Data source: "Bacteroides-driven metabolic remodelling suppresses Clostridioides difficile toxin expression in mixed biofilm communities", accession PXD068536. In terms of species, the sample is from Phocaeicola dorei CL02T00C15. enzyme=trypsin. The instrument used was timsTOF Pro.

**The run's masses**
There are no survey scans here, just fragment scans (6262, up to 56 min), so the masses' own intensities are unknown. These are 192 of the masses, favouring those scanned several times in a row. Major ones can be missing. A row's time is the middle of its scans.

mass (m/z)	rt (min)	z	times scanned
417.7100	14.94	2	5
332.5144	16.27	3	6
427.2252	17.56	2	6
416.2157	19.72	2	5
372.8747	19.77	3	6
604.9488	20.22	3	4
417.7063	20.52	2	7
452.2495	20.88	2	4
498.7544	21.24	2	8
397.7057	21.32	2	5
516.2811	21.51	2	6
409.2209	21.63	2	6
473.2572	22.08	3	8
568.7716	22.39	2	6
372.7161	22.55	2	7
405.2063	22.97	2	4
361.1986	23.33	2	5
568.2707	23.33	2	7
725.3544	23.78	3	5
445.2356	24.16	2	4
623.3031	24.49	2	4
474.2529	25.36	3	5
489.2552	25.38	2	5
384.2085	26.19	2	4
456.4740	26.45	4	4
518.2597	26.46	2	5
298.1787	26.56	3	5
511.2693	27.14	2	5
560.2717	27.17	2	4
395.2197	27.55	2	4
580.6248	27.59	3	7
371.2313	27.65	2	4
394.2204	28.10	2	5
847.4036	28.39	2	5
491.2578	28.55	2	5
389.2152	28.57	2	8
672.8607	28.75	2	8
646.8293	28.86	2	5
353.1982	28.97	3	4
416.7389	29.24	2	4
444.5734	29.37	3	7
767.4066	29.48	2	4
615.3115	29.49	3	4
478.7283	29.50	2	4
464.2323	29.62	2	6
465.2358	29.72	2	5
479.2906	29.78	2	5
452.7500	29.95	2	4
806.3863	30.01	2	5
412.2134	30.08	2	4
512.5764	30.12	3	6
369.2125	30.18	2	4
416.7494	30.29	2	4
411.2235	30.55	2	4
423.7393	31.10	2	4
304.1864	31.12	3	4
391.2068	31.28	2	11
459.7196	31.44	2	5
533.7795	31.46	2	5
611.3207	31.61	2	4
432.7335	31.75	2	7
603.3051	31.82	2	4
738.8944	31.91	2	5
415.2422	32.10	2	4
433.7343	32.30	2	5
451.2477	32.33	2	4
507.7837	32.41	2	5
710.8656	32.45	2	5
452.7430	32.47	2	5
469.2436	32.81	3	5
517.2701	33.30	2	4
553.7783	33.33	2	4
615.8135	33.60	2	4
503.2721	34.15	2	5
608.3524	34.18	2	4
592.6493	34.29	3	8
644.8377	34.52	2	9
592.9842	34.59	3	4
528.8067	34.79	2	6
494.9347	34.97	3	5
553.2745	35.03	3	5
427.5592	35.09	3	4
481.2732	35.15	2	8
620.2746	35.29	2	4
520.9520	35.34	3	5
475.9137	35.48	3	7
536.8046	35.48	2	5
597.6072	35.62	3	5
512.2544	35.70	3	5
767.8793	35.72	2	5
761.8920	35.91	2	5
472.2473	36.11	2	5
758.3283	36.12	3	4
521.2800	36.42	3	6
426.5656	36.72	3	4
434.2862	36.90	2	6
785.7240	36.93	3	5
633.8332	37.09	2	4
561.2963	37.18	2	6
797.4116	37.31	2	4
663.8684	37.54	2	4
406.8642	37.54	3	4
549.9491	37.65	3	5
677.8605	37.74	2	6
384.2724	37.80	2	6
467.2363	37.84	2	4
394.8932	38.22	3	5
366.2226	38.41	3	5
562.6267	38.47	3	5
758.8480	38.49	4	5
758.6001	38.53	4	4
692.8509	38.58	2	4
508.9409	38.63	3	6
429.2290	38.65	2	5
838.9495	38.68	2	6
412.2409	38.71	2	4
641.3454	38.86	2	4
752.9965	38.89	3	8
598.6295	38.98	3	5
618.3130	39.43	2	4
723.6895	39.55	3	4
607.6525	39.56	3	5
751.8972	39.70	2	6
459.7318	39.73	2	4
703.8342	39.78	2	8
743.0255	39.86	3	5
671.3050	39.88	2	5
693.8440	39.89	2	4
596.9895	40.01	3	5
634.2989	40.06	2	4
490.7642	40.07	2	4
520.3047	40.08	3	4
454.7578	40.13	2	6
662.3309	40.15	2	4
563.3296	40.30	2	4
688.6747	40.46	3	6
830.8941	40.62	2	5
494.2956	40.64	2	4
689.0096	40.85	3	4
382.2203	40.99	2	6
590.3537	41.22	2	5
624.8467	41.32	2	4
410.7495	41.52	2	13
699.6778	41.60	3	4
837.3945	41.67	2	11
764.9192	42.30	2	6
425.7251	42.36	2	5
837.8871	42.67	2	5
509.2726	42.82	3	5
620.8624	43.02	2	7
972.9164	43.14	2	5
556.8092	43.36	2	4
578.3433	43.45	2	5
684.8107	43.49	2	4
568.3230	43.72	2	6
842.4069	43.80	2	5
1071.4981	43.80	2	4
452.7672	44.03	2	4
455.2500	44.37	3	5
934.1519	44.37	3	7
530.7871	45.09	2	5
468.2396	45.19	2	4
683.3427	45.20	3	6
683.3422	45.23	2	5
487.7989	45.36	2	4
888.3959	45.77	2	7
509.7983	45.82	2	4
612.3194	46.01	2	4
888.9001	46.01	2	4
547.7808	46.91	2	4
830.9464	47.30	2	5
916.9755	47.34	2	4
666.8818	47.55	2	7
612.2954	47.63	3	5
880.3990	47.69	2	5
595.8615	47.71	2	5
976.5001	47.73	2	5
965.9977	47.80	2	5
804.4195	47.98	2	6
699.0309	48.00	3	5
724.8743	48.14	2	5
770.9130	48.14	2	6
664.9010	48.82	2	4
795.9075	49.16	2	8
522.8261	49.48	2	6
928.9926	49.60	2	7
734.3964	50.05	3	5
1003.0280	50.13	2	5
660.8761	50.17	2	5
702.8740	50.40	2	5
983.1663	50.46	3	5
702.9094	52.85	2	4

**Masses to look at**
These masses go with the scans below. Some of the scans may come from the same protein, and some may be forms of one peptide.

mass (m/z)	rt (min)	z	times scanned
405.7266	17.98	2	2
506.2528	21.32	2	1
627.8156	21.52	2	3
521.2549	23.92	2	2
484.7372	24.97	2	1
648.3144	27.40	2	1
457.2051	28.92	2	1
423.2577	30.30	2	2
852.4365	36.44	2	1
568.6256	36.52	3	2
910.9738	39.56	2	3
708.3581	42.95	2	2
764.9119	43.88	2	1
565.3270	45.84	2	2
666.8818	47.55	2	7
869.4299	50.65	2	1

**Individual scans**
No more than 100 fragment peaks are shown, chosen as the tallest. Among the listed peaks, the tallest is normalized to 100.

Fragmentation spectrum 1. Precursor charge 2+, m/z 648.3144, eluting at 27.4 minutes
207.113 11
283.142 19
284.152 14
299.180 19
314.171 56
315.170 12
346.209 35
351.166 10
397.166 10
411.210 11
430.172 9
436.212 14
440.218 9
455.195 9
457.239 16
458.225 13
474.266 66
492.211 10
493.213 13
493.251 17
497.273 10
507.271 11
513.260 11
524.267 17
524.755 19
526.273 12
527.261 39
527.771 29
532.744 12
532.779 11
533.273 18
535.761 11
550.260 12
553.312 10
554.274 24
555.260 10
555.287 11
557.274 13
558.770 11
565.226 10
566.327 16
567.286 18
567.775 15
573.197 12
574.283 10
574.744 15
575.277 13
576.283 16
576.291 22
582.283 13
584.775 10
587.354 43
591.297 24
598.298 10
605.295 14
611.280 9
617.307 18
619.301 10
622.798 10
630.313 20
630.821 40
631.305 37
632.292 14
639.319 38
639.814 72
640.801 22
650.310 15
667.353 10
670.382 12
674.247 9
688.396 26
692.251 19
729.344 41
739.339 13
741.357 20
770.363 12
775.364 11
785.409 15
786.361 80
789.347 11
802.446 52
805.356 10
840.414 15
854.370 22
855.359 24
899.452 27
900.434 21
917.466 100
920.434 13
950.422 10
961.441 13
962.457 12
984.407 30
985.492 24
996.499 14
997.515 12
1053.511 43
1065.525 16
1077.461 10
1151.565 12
Likeliest peptide: GSSFDNTIQAQK
Confidence: 99%
Other candidates: none close
From: DUF6242 domain-containing protein (F2Y51_07085, A0A4Q5HVW2)
Ion assignments:
* 346.209 = y3+
* 457.239 = y4-NH3+
* 474.266 = y4+
* 524.267 = y9-NH3++
* 532.779 = y9++
* 567.286 = y10-H2O++
* 567.775 = y10-NH3++
* 576.291 = y10++
* 587.354 = y5+
* 611.280 = y11-NH3++
* 639.319 = precursor-H2O++
* 639.814 = precursor-NH3++
* 670.382 = y6-H2O+
* 688.396 = y6+
* 692.251 = b7-NH3+
* 785.409 = y7-NH3+
* 802.446 = y7+
* 899.452 = y8-H2O+
* 900.434 = y8-NH3+
* 917.466 = y8+
* 950.422 = b9+
* 1151.565 = y10+

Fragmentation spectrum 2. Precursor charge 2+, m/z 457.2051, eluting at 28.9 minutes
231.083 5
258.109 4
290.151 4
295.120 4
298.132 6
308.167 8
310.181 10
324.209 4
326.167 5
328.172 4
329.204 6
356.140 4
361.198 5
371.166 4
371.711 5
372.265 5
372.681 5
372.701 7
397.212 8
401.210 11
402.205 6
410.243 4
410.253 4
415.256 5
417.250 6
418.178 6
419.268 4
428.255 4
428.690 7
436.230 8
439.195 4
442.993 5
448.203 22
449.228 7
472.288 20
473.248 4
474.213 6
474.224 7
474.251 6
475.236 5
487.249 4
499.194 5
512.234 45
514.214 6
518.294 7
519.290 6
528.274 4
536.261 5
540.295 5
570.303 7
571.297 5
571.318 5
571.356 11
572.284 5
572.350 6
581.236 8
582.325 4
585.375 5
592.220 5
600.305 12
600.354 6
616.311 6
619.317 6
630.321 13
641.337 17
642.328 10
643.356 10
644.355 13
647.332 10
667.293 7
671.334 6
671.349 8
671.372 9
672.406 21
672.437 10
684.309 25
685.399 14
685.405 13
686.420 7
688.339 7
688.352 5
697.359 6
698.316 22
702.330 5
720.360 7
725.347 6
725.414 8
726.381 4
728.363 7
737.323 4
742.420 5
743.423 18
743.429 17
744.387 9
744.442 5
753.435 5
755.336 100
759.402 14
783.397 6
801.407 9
Likeliest peptide: GTGWDSYK
Confidence: 99%
Other candidates: none close
From: Cell surface protein (E1I98_20405, A0A4R4GDQ8)
Ion assignments:
* 310.181 = y2+
* 397.212 = y3+
* 428.690 = y7++
* 448.203 = precursor-H2O++
* 499.194 = b5-H2O+
* 512.234 = y4+
* 698.316 = y5+
* 737.323 = y6-H2O+
* 755.336 = y6+

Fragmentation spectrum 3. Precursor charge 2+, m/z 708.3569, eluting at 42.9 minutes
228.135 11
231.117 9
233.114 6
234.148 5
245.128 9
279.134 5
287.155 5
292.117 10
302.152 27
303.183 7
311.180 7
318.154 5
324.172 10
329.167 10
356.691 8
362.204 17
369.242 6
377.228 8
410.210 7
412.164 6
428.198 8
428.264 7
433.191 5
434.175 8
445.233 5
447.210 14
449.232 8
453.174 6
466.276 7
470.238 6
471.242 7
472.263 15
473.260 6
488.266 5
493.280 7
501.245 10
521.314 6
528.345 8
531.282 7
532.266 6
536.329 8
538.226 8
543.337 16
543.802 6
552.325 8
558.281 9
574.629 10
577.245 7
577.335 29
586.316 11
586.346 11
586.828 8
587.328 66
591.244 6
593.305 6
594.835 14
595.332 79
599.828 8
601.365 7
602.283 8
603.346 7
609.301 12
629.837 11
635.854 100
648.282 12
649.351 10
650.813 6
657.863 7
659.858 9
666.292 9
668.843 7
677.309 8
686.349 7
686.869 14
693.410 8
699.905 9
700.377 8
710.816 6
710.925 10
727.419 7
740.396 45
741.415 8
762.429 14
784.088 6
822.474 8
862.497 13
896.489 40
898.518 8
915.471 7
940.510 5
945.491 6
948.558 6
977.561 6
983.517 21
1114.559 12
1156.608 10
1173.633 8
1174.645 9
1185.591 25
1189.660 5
Likeliest peptide: VMAMSGVYGPIYK
Confidence: 99%
Other candidates: none close
From: DUF6242 domain-containing protein (F2Y51_07085, A0A4Q5HVW2)
Ion assignments:
* 231.117 = b2+
* 302.152 = b3+
* 433.191 = b4+
* 577.245 = b6+
* 577.335 = y5+
* 593.305 = y11++
* 740.396 = y6+
* 896.489 = y8+
* 983.517 = y9+
* 1114.559 = y10+
* 1185.591 = y11+

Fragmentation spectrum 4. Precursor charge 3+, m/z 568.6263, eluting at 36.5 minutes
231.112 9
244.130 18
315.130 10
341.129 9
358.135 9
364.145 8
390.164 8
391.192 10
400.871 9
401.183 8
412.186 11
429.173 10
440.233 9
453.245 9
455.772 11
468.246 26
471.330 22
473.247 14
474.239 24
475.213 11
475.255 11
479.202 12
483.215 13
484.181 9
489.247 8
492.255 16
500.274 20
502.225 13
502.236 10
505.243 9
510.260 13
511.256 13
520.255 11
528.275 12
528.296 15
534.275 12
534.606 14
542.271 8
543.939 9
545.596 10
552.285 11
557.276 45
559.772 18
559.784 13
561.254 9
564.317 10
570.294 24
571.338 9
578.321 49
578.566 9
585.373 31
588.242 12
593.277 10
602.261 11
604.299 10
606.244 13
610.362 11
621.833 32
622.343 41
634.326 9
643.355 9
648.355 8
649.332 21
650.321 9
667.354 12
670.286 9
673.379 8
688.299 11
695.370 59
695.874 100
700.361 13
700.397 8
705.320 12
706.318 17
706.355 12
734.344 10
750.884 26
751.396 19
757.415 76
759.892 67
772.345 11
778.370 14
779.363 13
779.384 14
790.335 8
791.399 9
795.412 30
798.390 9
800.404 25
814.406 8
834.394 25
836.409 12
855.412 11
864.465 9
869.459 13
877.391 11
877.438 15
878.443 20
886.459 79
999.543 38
Likeliest peptide: NAEFSGVLEGDNPVKK
Confidence: 99%
Other candidates: none close
From: Cell surface protein (E1I98_20405, A0A4R4GDQ8)
Ion assignments:
* 244.130 = internal SGV
* 315.130 = b3+
* 471.330 = y4+
* 500.274 = y9++
* 578.321 = y11++
* 585.373 = y5+
* 588.242 = b6-H2O+
* 606.244 = b6+
* 621.833 = y12++
* 688.299 = b7-NH3+
* 695.370 = y13++
* 700.397 = y6+
* 705.320 = b7+
* 750.884 = y14-H2O++
* 757.415 = y7+
* 759.892 = y14++
* 779.384 = b15++
* 795.412 = y15++
* 886.459 = y8+
* 999.543 = y9+

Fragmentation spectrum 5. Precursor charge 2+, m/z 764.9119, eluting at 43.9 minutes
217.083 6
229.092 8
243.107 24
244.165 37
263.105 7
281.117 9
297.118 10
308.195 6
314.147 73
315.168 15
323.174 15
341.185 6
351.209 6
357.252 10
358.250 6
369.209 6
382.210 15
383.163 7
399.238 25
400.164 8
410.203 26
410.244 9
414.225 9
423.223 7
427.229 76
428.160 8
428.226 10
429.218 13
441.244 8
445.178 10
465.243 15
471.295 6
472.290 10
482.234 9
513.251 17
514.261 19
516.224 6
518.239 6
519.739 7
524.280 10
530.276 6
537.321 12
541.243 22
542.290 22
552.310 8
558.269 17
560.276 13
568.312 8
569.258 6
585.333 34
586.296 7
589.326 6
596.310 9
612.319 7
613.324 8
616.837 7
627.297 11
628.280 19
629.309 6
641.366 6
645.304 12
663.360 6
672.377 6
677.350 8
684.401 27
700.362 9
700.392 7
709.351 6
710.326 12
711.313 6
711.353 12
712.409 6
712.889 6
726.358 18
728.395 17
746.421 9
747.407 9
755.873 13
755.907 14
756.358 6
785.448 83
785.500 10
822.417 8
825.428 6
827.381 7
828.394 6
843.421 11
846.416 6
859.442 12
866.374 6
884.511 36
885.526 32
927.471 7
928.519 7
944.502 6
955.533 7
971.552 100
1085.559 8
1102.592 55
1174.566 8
Likeliest peptide: NAGALMSVTVNNIPK
Confidence: 99%
Other candidates: none close
From: Cell surface protein (E1I98_20405, A0A4R4GDQ8)
Ion assignments:
* 229.092 = internal NN
* 243.107 = b3+
* 244.165 = y2+
* 297.118 = b4-NH3+
* 314.147 = b4+
* 315.168 = internal TVN
* 357.252 = y3+
* 399.238 = a5+
* 410.203 = b5-NH3+
* 427.229 = b5+
* 441.244 = internal VNNI
* 471.295 = y4+
* 530.276 = a6+
* 541.243 = b6-NH3+
* 558.269 = b6+
* 568.312 = y5-NH3+
* 585.333 = y5+
* 627.297 = b7-H2O+
* 628.280 = b7-NH3+
* 645.304 = b7+
* 663.360 = y13-H2O++
* 672.377 = y13++
* 684.401 = y6+
* 726.358 = b8-H2O+
* 755.907 = precursor-H2O++
* 785.448 = y7+
* 828.394 = b9-NH3+
* 884.511 = y8+
* 927.471 = b10-NH3+
* 944.502 = b10+
* 971.552 = y9+
* 1085.559 = y10-NH3+
* 1102.592 = y10+

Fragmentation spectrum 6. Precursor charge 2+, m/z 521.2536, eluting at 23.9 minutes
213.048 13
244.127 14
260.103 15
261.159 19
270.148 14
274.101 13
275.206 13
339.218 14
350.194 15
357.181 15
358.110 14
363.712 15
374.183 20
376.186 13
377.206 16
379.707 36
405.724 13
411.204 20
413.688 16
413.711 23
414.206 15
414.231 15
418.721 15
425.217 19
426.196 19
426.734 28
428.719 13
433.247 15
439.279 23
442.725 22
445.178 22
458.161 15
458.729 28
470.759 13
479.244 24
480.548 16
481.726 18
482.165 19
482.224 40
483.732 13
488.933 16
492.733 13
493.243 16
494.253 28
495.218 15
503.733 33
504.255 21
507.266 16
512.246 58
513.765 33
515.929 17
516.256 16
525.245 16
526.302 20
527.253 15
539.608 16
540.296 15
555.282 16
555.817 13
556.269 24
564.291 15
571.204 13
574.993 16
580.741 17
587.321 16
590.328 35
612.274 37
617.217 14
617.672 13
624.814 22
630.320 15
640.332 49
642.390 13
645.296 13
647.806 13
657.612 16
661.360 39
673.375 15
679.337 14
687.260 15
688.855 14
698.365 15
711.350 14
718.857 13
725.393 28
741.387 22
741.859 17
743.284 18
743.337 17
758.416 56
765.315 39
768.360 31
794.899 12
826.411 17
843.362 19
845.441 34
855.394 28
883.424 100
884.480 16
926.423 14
Compared with scan 2, this peptide measures about 128.10 Da heavier. Moved by the same mass: that scan's y4+ to 640.332 (y5+ here), y5+ to 826.411 (y6+ here), y6+ to 883.424 (y7+ here).
Likeliest peptide: GTGWDSYKK
Confidence: 90%
Other candidates: none close
From: Cell surface protein (E1I98_20405, A0A4R4GDQ8)
Ion assignments:
* 275.206 = y2+
* 413.711 = y6++
* 483.732 = y8-H2O++
* 512.246 = precursor-H2O++
* 640.332 = y5+
* 826.411 = y6+
* 883.424 = y7+

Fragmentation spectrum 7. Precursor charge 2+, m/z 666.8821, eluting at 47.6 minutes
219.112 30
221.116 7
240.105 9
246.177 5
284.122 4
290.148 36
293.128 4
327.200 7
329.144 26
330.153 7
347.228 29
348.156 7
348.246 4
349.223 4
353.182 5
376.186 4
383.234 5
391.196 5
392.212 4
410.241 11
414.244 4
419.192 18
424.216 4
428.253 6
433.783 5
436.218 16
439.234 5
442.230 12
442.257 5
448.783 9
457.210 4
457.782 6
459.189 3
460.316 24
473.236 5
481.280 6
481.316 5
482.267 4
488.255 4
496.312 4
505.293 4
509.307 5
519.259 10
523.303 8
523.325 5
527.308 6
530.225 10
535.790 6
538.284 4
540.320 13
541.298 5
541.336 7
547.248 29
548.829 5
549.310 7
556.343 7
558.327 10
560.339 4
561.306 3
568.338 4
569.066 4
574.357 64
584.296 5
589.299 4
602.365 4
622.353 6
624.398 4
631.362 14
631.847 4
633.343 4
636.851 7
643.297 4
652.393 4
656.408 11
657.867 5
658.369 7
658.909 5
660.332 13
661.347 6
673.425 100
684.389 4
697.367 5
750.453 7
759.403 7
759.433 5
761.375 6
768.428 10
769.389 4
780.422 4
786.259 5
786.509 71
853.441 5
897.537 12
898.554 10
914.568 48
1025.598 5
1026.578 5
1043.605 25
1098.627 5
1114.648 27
Likeliest peptide: AFAEQLVNLTVK
Confidence: 99%
Other candidates: none close
From: Large ribosomal subunit protein bL12 (rplL, A0A076IUH2)
Ion assignments:
* 219.112 = b2+
* 246.177 = y2+
* 290.148 = b3+
* 327.200 = internal LVN
* 329.144 = internal AEQ
* 347.228 = y3+
* 348.156 = internal FAE
* 391.196 = a4+
* 419.192 = b4+
* 428.253 = internal VNLT
* 442.230 = internal AEQL
* 448.783 = y8-H2O++
* 457.782 = y8++
* 460.316 = y4+
* 519.259 = a5+
* 530.225 = b5-NH3+
* 547.248 = b5+
* 548.829 = y10-H2O++
* 549.310 = y10-NH3++
* 556.343 = y5-H2O+
* 574.357 = y5+
* 622.353 = y11-H2O++
* 631.362 = y11++
* 643.297 = b6-NH3+
* 656.408 = y6-NH3+
* 657.867 = precursor-H2O++
* 658.369 = precursor-NH3++
* 660.332 = b6+
* 673.425 = y6+
* 759.403 = b7+
* 786.509 = y7+
* 897.537 = y8-NH3+
* 914.568 = y8+
* 1025.598 = y9-H2O+
* 1026.578 = y9-NH3+
* 1043.605 = y9+
* 1114.648 = y10+

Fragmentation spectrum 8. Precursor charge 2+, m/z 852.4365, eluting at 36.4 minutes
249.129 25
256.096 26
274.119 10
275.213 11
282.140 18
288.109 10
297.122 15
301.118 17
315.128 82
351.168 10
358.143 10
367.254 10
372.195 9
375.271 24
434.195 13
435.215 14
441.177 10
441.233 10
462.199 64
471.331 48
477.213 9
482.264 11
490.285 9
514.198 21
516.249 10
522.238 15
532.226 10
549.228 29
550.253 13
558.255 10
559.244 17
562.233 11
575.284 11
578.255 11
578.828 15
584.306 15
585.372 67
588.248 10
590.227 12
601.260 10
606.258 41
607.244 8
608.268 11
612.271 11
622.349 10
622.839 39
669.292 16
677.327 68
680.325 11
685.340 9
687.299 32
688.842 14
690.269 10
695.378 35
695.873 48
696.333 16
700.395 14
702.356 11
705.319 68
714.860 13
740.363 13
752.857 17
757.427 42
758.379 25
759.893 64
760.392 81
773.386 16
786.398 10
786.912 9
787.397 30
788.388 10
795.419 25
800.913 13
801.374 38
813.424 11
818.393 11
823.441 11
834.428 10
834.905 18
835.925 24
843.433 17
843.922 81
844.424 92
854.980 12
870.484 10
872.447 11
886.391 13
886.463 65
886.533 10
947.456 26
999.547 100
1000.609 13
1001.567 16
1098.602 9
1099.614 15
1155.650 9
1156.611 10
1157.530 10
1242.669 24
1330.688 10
The same neutral mass as scan 4, at another charge and at about the same time. Shared peaks include scan 4's y5+, y6+, y7+, y8+, y9+, y13++, y14++ and y15++.
Likeliest peptide: NAEFSGVLEGDNPVKK
Confidence: 99%
Other candidates: none close
From: Cell surface protein (E1I98_20405, A0A4R4GDQ8)
Ion assignments:
* 275.213 = y2+
* 297.122 = b3-H2O+
* 315.128 = b3+
* 435.215 = y8-NH3++
* 462.199 = b4+
* 471.331 = y4+
* 549.228 = b5+
* 578.255 = a6+
* 585.372 = y5+
* 588.248 = b6-H2O+
* 606.258 = b6+
* 677.327 = a7+
* 687.299 = b7-H2O+
* 695.378 = y13++
* 695.873 = y13++ isotope
* 700.395 = y6+
* 705.319 = b7+
* 757.427 = y7+
* 759.893 = y14++
* 760.392 = y14++ isotope
* 786.398 = y15-H2O++
* 786.912 = y15-NH3++
* 795.419 = y15++
* 801.374 = b8-NH3+
* 818.393 = b8+
* 843.433 = precursor-H2O++
* 843.922 = precursor-NH3++
* 844.424 = precursor-NH3++ isotope
* 886.463 = y8+
* 947.456 = b9+
* 999.547 = y9+
* 1098.602 = y10+
* 1155.650 = y11+
* 1242.669 = y12+

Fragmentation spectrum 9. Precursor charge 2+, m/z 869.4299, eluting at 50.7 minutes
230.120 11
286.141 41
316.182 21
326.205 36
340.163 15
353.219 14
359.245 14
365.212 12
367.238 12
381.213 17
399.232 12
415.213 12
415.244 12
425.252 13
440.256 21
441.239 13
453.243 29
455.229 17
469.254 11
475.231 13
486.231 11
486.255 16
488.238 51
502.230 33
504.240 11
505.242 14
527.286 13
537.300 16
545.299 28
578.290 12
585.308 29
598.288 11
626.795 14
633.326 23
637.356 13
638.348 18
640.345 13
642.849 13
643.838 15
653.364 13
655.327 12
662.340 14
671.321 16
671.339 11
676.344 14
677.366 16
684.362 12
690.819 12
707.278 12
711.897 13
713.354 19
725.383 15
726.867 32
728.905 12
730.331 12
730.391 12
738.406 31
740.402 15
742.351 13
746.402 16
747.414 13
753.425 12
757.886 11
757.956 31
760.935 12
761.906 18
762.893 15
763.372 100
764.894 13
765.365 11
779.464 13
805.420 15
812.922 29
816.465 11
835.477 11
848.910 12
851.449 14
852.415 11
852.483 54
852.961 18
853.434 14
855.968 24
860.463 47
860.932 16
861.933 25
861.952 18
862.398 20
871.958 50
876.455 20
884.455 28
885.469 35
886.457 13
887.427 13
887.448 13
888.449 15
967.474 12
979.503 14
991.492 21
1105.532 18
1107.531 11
Likeliest peptide: EGVLSFNDISMGEIAR
Confidence: 99%
Other candidates: none close
From: DUF4974 domain-containing protein (GKD17_16465, A0A858XQ32)
Ion assignments:
* 286.141 = b3+
* 359.245 = y3+
* 381.213 = b4-H2O+
* 486.255 = b5+
* 527.286 = y5-H2O+
* 545.299 = y5+
* 626.795 = y11++
* 633.326 = b6+
* 676.344 = y6+
* 726.867 = y13++
* 730.331 = b7-NH3+
* 763.372 = y7+
* 862.398 = b8+
* 876.455 = y8+
* 991.492 = y9+
* 1105.532 = y10+

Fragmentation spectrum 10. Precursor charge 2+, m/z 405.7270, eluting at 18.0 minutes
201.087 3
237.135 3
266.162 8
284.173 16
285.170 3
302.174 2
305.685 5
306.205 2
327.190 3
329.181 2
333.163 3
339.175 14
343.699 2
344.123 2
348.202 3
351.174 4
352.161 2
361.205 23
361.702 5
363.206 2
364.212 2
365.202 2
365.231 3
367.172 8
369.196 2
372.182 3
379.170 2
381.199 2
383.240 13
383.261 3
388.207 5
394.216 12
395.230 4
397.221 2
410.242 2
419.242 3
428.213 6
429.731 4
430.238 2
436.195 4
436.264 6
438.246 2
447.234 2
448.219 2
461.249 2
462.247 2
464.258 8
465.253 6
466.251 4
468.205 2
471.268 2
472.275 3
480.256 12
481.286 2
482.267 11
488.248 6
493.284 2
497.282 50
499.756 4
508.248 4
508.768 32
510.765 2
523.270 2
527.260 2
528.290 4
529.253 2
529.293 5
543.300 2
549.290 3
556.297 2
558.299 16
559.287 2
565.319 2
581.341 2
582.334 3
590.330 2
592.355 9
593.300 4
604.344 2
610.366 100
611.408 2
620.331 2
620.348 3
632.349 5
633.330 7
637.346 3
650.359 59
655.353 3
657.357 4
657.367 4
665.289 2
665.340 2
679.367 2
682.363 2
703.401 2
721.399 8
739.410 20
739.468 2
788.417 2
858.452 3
Likeliest peptide: AEINVHK
Confidence: 99%
Other candidates: none close
From: DUF6242 domain-containing protein (F2Y51_07085, A0A4Q5HVW2)
Ion assignments:
* 201.087 = b2+
* 266.162 = y2-H2O+
* 284.173 = y2+
* 305.685 = y5++
* 351.174 = internal NVH
* 361.205 = y6-H2O++
* 365.231 = y3-H2O+
* 383.240 = y3+
* 428.213 = b4+
* 464.258 = internal INVH
* 480.256 = y4-NH3+
* 497.282 = y4+
* 610.366 = y5+
* 721.399 = y6-H2O+
* 739.410 = y6+

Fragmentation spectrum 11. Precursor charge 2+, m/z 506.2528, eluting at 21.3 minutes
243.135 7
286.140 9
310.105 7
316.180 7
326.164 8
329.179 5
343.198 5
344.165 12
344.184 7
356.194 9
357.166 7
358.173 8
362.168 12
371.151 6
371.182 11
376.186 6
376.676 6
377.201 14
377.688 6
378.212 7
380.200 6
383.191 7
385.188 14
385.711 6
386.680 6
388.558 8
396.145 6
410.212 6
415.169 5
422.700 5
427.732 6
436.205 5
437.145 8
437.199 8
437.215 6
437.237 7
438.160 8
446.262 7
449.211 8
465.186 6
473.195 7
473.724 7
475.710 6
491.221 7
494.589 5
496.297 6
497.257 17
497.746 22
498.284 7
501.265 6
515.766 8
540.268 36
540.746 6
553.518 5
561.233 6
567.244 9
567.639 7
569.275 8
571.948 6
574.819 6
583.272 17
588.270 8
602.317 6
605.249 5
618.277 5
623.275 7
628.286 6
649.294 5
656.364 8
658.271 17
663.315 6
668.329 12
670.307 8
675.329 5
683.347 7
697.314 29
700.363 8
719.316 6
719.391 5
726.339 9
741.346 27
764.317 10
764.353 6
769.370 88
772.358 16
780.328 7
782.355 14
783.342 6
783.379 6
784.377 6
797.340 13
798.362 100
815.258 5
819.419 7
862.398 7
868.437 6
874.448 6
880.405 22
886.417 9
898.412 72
Likeliest peptide: IETQYTEK
Confidence: 99%
Other candidates: none close
From: DUF6242 domain-containing protein (F2Y51_07085, A0A4Q5HVW2)
Ion assignments:
* 243.135 = b2+
* 344.184 = b3+
* 376.186 = y6-H2O++
* 376.676 = y6-NH3++
* 377.201 = y3+
* 385.188 = y6++
* 497.257 = precursor-H2O++
* 497.746 = precursor-NH3++
* 540.268 = y4+
* 618.277 = b5-NH3+
* 668.329 = y5+
* 719.316 = b6-NH3+
* 769.370 = y6+
* 880.405 = y7-H2O+
* 898.412 = y7+

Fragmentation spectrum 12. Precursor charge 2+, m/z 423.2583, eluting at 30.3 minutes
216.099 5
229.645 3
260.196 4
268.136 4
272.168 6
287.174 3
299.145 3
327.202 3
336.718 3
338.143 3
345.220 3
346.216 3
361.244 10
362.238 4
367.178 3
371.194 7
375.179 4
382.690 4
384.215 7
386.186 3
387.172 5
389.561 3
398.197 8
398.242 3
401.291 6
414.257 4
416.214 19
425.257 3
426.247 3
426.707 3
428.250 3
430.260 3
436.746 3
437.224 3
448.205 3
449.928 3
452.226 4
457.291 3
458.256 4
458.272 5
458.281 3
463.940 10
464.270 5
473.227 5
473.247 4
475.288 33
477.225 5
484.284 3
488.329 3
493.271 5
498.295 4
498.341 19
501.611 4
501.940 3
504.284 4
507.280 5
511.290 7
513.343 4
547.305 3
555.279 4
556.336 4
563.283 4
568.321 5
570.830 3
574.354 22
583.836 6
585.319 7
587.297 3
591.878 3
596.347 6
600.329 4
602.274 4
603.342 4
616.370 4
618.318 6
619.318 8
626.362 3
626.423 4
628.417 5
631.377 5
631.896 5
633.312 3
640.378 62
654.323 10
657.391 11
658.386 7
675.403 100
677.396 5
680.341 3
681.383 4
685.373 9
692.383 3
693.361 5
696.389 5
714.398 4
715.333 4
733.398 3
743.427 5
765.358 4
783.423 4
Likeliest peptide: GITVNTLK
Confidence: 85%
Other candidates: anything else 15%
From: Cell surface protein (E1I98_20405, A0A4R4GDQ8)
Ion assignments:
* 260.196 = y2+
* 361.244 = y3+
* 414.257 = precursor-H2O++
* 416.214 = internal TVNT
* 428.250 = internal ITVN
* 458.256 = y4-NH3+
* 475.288 = y4+
* 574.354 = y5+
* 657.391 = y6-H2O+
* 675.403 = y6+

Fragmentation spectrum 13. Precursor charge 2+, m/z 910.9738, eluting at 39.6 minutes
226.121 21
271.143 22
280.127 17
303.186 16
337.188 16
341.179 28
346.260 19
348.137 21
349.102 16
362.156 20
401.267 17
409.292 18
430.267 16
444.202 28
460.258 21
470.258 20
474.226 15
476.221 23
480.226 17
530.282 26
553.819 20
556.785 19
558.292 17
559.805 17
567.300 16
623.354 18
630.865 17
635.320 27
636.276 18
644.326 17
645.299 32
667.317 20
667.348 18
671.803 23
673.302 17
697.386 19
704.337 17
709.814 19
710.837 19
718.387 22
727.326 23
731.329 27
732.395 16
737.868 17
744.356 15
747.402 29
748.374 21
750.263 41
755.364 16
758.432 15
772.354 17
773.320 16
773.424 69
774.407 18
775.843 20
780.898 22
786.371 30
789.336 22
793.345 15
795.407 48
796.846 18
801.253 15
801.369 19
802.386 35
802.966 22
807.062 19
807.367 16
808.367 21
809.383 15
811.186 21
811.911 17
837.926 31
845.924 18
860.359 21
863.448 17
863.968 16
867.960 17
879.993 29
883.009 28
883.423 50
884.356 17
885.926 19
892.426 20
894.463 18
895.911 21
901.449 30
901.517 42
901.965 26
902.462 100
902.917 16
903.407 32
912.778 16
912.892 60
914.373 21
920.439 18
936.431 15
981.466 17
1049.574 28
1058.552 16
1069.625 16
Likeliest peptide: unassigned

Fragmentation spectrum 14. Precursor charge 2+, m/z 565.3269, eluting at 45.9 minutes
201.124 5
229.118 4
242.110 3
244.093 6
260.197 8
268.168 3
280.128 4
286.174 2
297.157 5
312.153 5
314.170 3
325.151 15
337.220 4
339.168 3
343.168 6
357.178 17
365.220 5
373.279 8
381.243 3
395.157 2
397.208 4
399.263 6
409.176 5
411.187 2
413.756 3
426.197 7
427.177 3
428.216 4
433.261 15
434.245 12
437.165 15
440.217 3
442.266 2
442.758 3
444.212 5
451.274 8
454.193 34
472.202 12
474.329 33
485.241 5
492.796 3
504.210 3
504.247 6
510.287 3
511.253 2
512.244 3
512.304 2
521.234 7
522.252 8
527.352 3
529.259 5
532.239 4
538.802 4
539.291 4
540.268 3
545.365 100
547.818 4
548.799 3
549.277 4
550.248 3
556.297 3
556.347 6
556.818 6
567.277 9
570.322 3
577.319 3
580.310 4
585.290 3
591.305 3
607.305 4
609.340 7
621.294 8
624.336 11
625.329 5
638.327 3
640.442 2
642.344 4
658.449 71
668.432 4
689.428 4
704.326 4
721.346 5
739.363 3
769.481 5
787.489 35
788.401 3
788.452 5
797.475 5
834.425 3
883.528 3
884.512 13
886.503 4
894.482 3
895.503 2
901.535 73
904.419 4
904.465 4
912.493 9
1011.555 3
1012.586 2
Likeliest peptide: EVNELATILK
Confidence: 99%
Other candidates: none close
From: Large ribosomal subunit protein bL12 (rplL, A0A076IUH2)
Ion assignments:
* 201.124 = a2+
* 229.118 = b2+
* 244.093 = internal NE
* 260.197 = y2+
* 286.174 = internal LAT
* 314.170 = internal ELA
* 325.151 = b3-H2O+
* 339.168 = internal NEL-H2O
* 357.178 = internal NEL
* 373.279 = y3+
* 399.263 = internal LATI
* 428.216 = internal NELA
* 442.266 = y8-H2O++
* 442.758 = y8-NH3++
* 444.212 = a4+
* 451.274 = y8++
* 454.193 = b4-H2O+
* 472.202 = b4+
* 474.329 = y4+
* 527.352 = y5-H2O+
* 545.365 = y5+
* 556.818 = precursor-NH3++
* 567.277 = b5-H2O+
* 585.290 = b5+
* 640.442 = y6-H2O+
* 658.449 = y6+
* 739.363 = b7-H2O+
* 769.481 = y7-H2O+
* 787.489 = y7+
* 883.528 = y8-H2O+
* 884.512 = y8-NH3+
* 901.535 = y8+

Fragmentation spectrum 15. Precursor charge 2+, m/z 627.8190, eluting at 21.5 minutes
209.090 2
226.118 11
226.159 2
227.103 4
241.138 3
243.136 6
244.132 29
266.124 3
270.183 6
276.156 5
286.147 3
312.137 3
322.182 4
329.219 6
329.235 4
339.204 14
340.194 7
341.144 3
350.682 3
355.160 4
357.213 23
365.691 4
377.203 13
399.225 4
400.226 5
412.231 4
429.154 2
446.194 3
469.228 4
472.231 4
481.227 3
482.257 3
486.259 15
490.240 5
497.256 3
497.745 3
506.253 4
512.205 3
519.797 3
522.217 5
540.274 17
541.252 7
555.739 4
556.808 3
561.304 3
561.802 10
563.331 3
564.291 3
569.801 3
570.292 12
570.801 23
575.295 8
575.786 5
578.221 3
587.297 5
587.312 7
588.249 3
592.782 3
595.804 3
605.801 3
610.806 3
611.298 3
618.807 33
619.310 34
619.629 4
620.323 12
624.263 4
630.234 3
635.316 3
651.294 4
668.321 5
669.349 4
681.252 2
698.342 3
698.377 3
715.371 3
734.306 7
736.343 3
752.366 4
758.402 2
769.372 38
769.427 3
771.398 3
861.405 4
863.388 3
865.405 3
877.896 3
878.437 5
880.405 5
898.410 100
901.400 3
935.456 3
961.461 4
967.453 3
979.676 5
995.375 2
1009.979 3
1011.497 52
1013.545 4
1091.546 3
Relative to scan 11, the neutral mass is about 243.13 Da heavier. Shared peaks include that scan's y3+, y4+, y5+, y6+ and y7+. Shifted by that mass: that scan's b2+ to 486.259 (b4+ here).
Likeliest peptide: DKIETQYTEK
Confidence: 99%
Other candidates: none close
From: DUF6242 domain-containing protein (F2Y51_07085, A0A4Q5HVW2)
Ion assignments:
* 226.118 = b2-H2O+
* 227.103 = b2-NH3+
* 243.136 = internal IE
* 244.132 = b2+
* 276.156 = y2+
* 329.219 = a3+
* 339.204 = b3-H2O+
* 357.213 = b3+
* 377.203 = y3+
* 469.228 = b4-NH3+
* 481.227 = b8-H2O++
* 486.259 = b4+
* 490.240 = b8++
* 497.256 = y8-H2O++
* 497.745 = y8-NH3++
* 506.253 = y8++
* 522.217 = internal ETQY
* 540.274 = y4+
* 561.304 = y9-H2O++
* 570.292 = y9++
* 587.297 = b5+
* 618.807 = precursor-H2O++
* 619.310 = precursor-NH3++
* 651.294 = y5-NH3+
* 668.321 = y5+
* 698.342 = b6-NH3+
* 715.371 = b6+
* 769.372 = y6+
* 861.405 = b7-NH3+
* 878.437 = b7+
* 880.405 = y7-H2O+
* 898.410 = y7+
* 961.461 = b8-H2O+
* 1011.497 = y8+

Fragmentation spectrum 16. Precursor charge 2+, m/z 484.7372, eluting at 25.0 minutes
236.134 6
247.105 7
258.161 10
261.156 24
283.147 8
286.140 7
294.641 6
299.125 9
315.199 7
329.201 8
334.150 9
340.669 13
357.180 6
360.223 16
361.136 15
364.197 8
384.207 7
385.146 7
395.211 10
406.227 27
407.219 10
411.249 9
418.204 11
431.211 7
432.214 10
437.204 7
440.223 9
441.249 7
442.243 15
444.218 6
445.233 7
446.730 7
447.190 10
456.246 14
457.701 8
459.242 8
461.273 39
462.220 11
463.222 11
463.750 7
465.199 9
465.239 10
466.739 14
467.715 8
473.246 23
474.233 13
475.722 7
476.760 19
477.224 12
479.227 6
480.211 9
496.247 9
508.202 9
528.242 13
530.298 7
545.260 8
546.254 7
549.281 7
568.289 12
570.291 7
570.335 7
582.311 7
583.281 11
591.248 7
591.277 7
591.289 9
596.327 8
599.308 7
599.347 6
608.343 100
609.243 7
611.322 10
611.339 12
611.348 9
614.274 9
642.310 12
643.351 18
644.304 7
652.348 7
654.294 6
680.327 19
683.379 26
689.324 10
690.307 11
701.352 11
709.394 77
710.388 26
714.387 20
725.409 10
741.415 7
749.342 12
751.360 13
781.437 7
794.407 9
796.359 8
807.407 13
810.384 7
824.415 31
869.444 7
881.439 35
Likeliest peptide: SGDTFTVNK
Confidence: 99%
Other candidates: none close
From: Cell surface protein (E1I98_20405, A0A4R4GDQ8)
Ion assignments:
* 261.156 = y2+
* 360.223 = y3+
* 361.136 = b4+
* 432.214 = y8-H2O++
* 461.273 = y4+
* 465.199 = internal DTFT
* 480.211 = a5+
* 508.202 = b5+
* 591.248 = b6-H2O+
* 608.343 = y5+
* 609.243 = b6+
* 690.307 = b7-H2O+
* 709.394 = y6+
* 824.415 = y7+
* 881.439 = y8+

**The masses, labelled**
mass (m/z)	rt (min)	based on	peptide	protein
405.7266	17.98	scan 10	AEINVHK	DUF6242 domain-containing protein (A0A4Q5HVW2)
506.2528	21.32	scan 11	IETQYTEK	DUF6242 domain-containing protein (A0A4Q5HVW2)
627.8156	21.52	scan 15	DKIETQYTEK	DUF6242 domain-containing protein (A0A4Q5HVW2)
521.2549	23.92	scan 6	GTGWDSYKK	Cell surface protein (A0A4R4GDQ8)
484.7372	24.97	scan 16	SGDTFTVNK	Cell surface protein (A0A4R4GDQ8)
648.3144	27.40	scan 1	GSSFDNTIQAQK	DUF6242 domain-containing protein (A0A4Q5HVW2)
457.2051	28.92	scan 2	GTGWDSYK	Cell surface protein (A0A4R4GDQ8)
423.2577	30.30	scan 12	GITVNTLK	Cell surface protein (A0A4R4GDQ8)
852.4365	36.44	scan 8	NAEFSGVLEGDNPVKK	Cell surface protein (A0A4R4GDQ8)
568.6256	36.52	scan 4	NAEFSGVLEGDNPVKK	Cell surface protein (A0A4R4GDQ8)
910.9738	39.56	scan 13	unknown	-
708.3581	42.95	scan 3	VMAMSGVYGPIYK	DUF6242 domain-containing protein (A0A4Q5HVW2)
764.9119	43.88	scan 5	NAGALMSVTVNNIPK	Cell surface protein (A0A4R4GDQ8)
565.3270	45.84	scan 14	EVNELATILK	rplL
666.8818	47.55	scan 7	AFAEQLVNLTVK	rplL
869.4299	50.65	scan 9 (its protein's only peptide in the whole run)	EGVLSFNDISMGEIAR	DUF4974 domain-containing protein (A0A858XQ32) (rests on one peptide)

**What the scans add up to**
- Scans 1, 3, 10, 11 and 15: 5 peptides of DUF6242 domain-containing protein (F2Y51_07085, A0A4Q5HVW2). These scans cover residues 45-54, 135-154 and 166-177 of its 465 residues.
- Scans 2, 4, 5, 6, 8, 12 and 16: 6 peptides of Cell surface protein (E1I98_20405, A0A4R4GDQ8). These scans cover residues 87-102, 155-169, 409-416, 513-521 and 935-943 of its 943 residues.
- Scans 7 and 14: 2 peptides of Large ribosomal subunit protein bL12 (rplL, A0A076IUH2). These scans cover residues 6-27 of its 124 residues.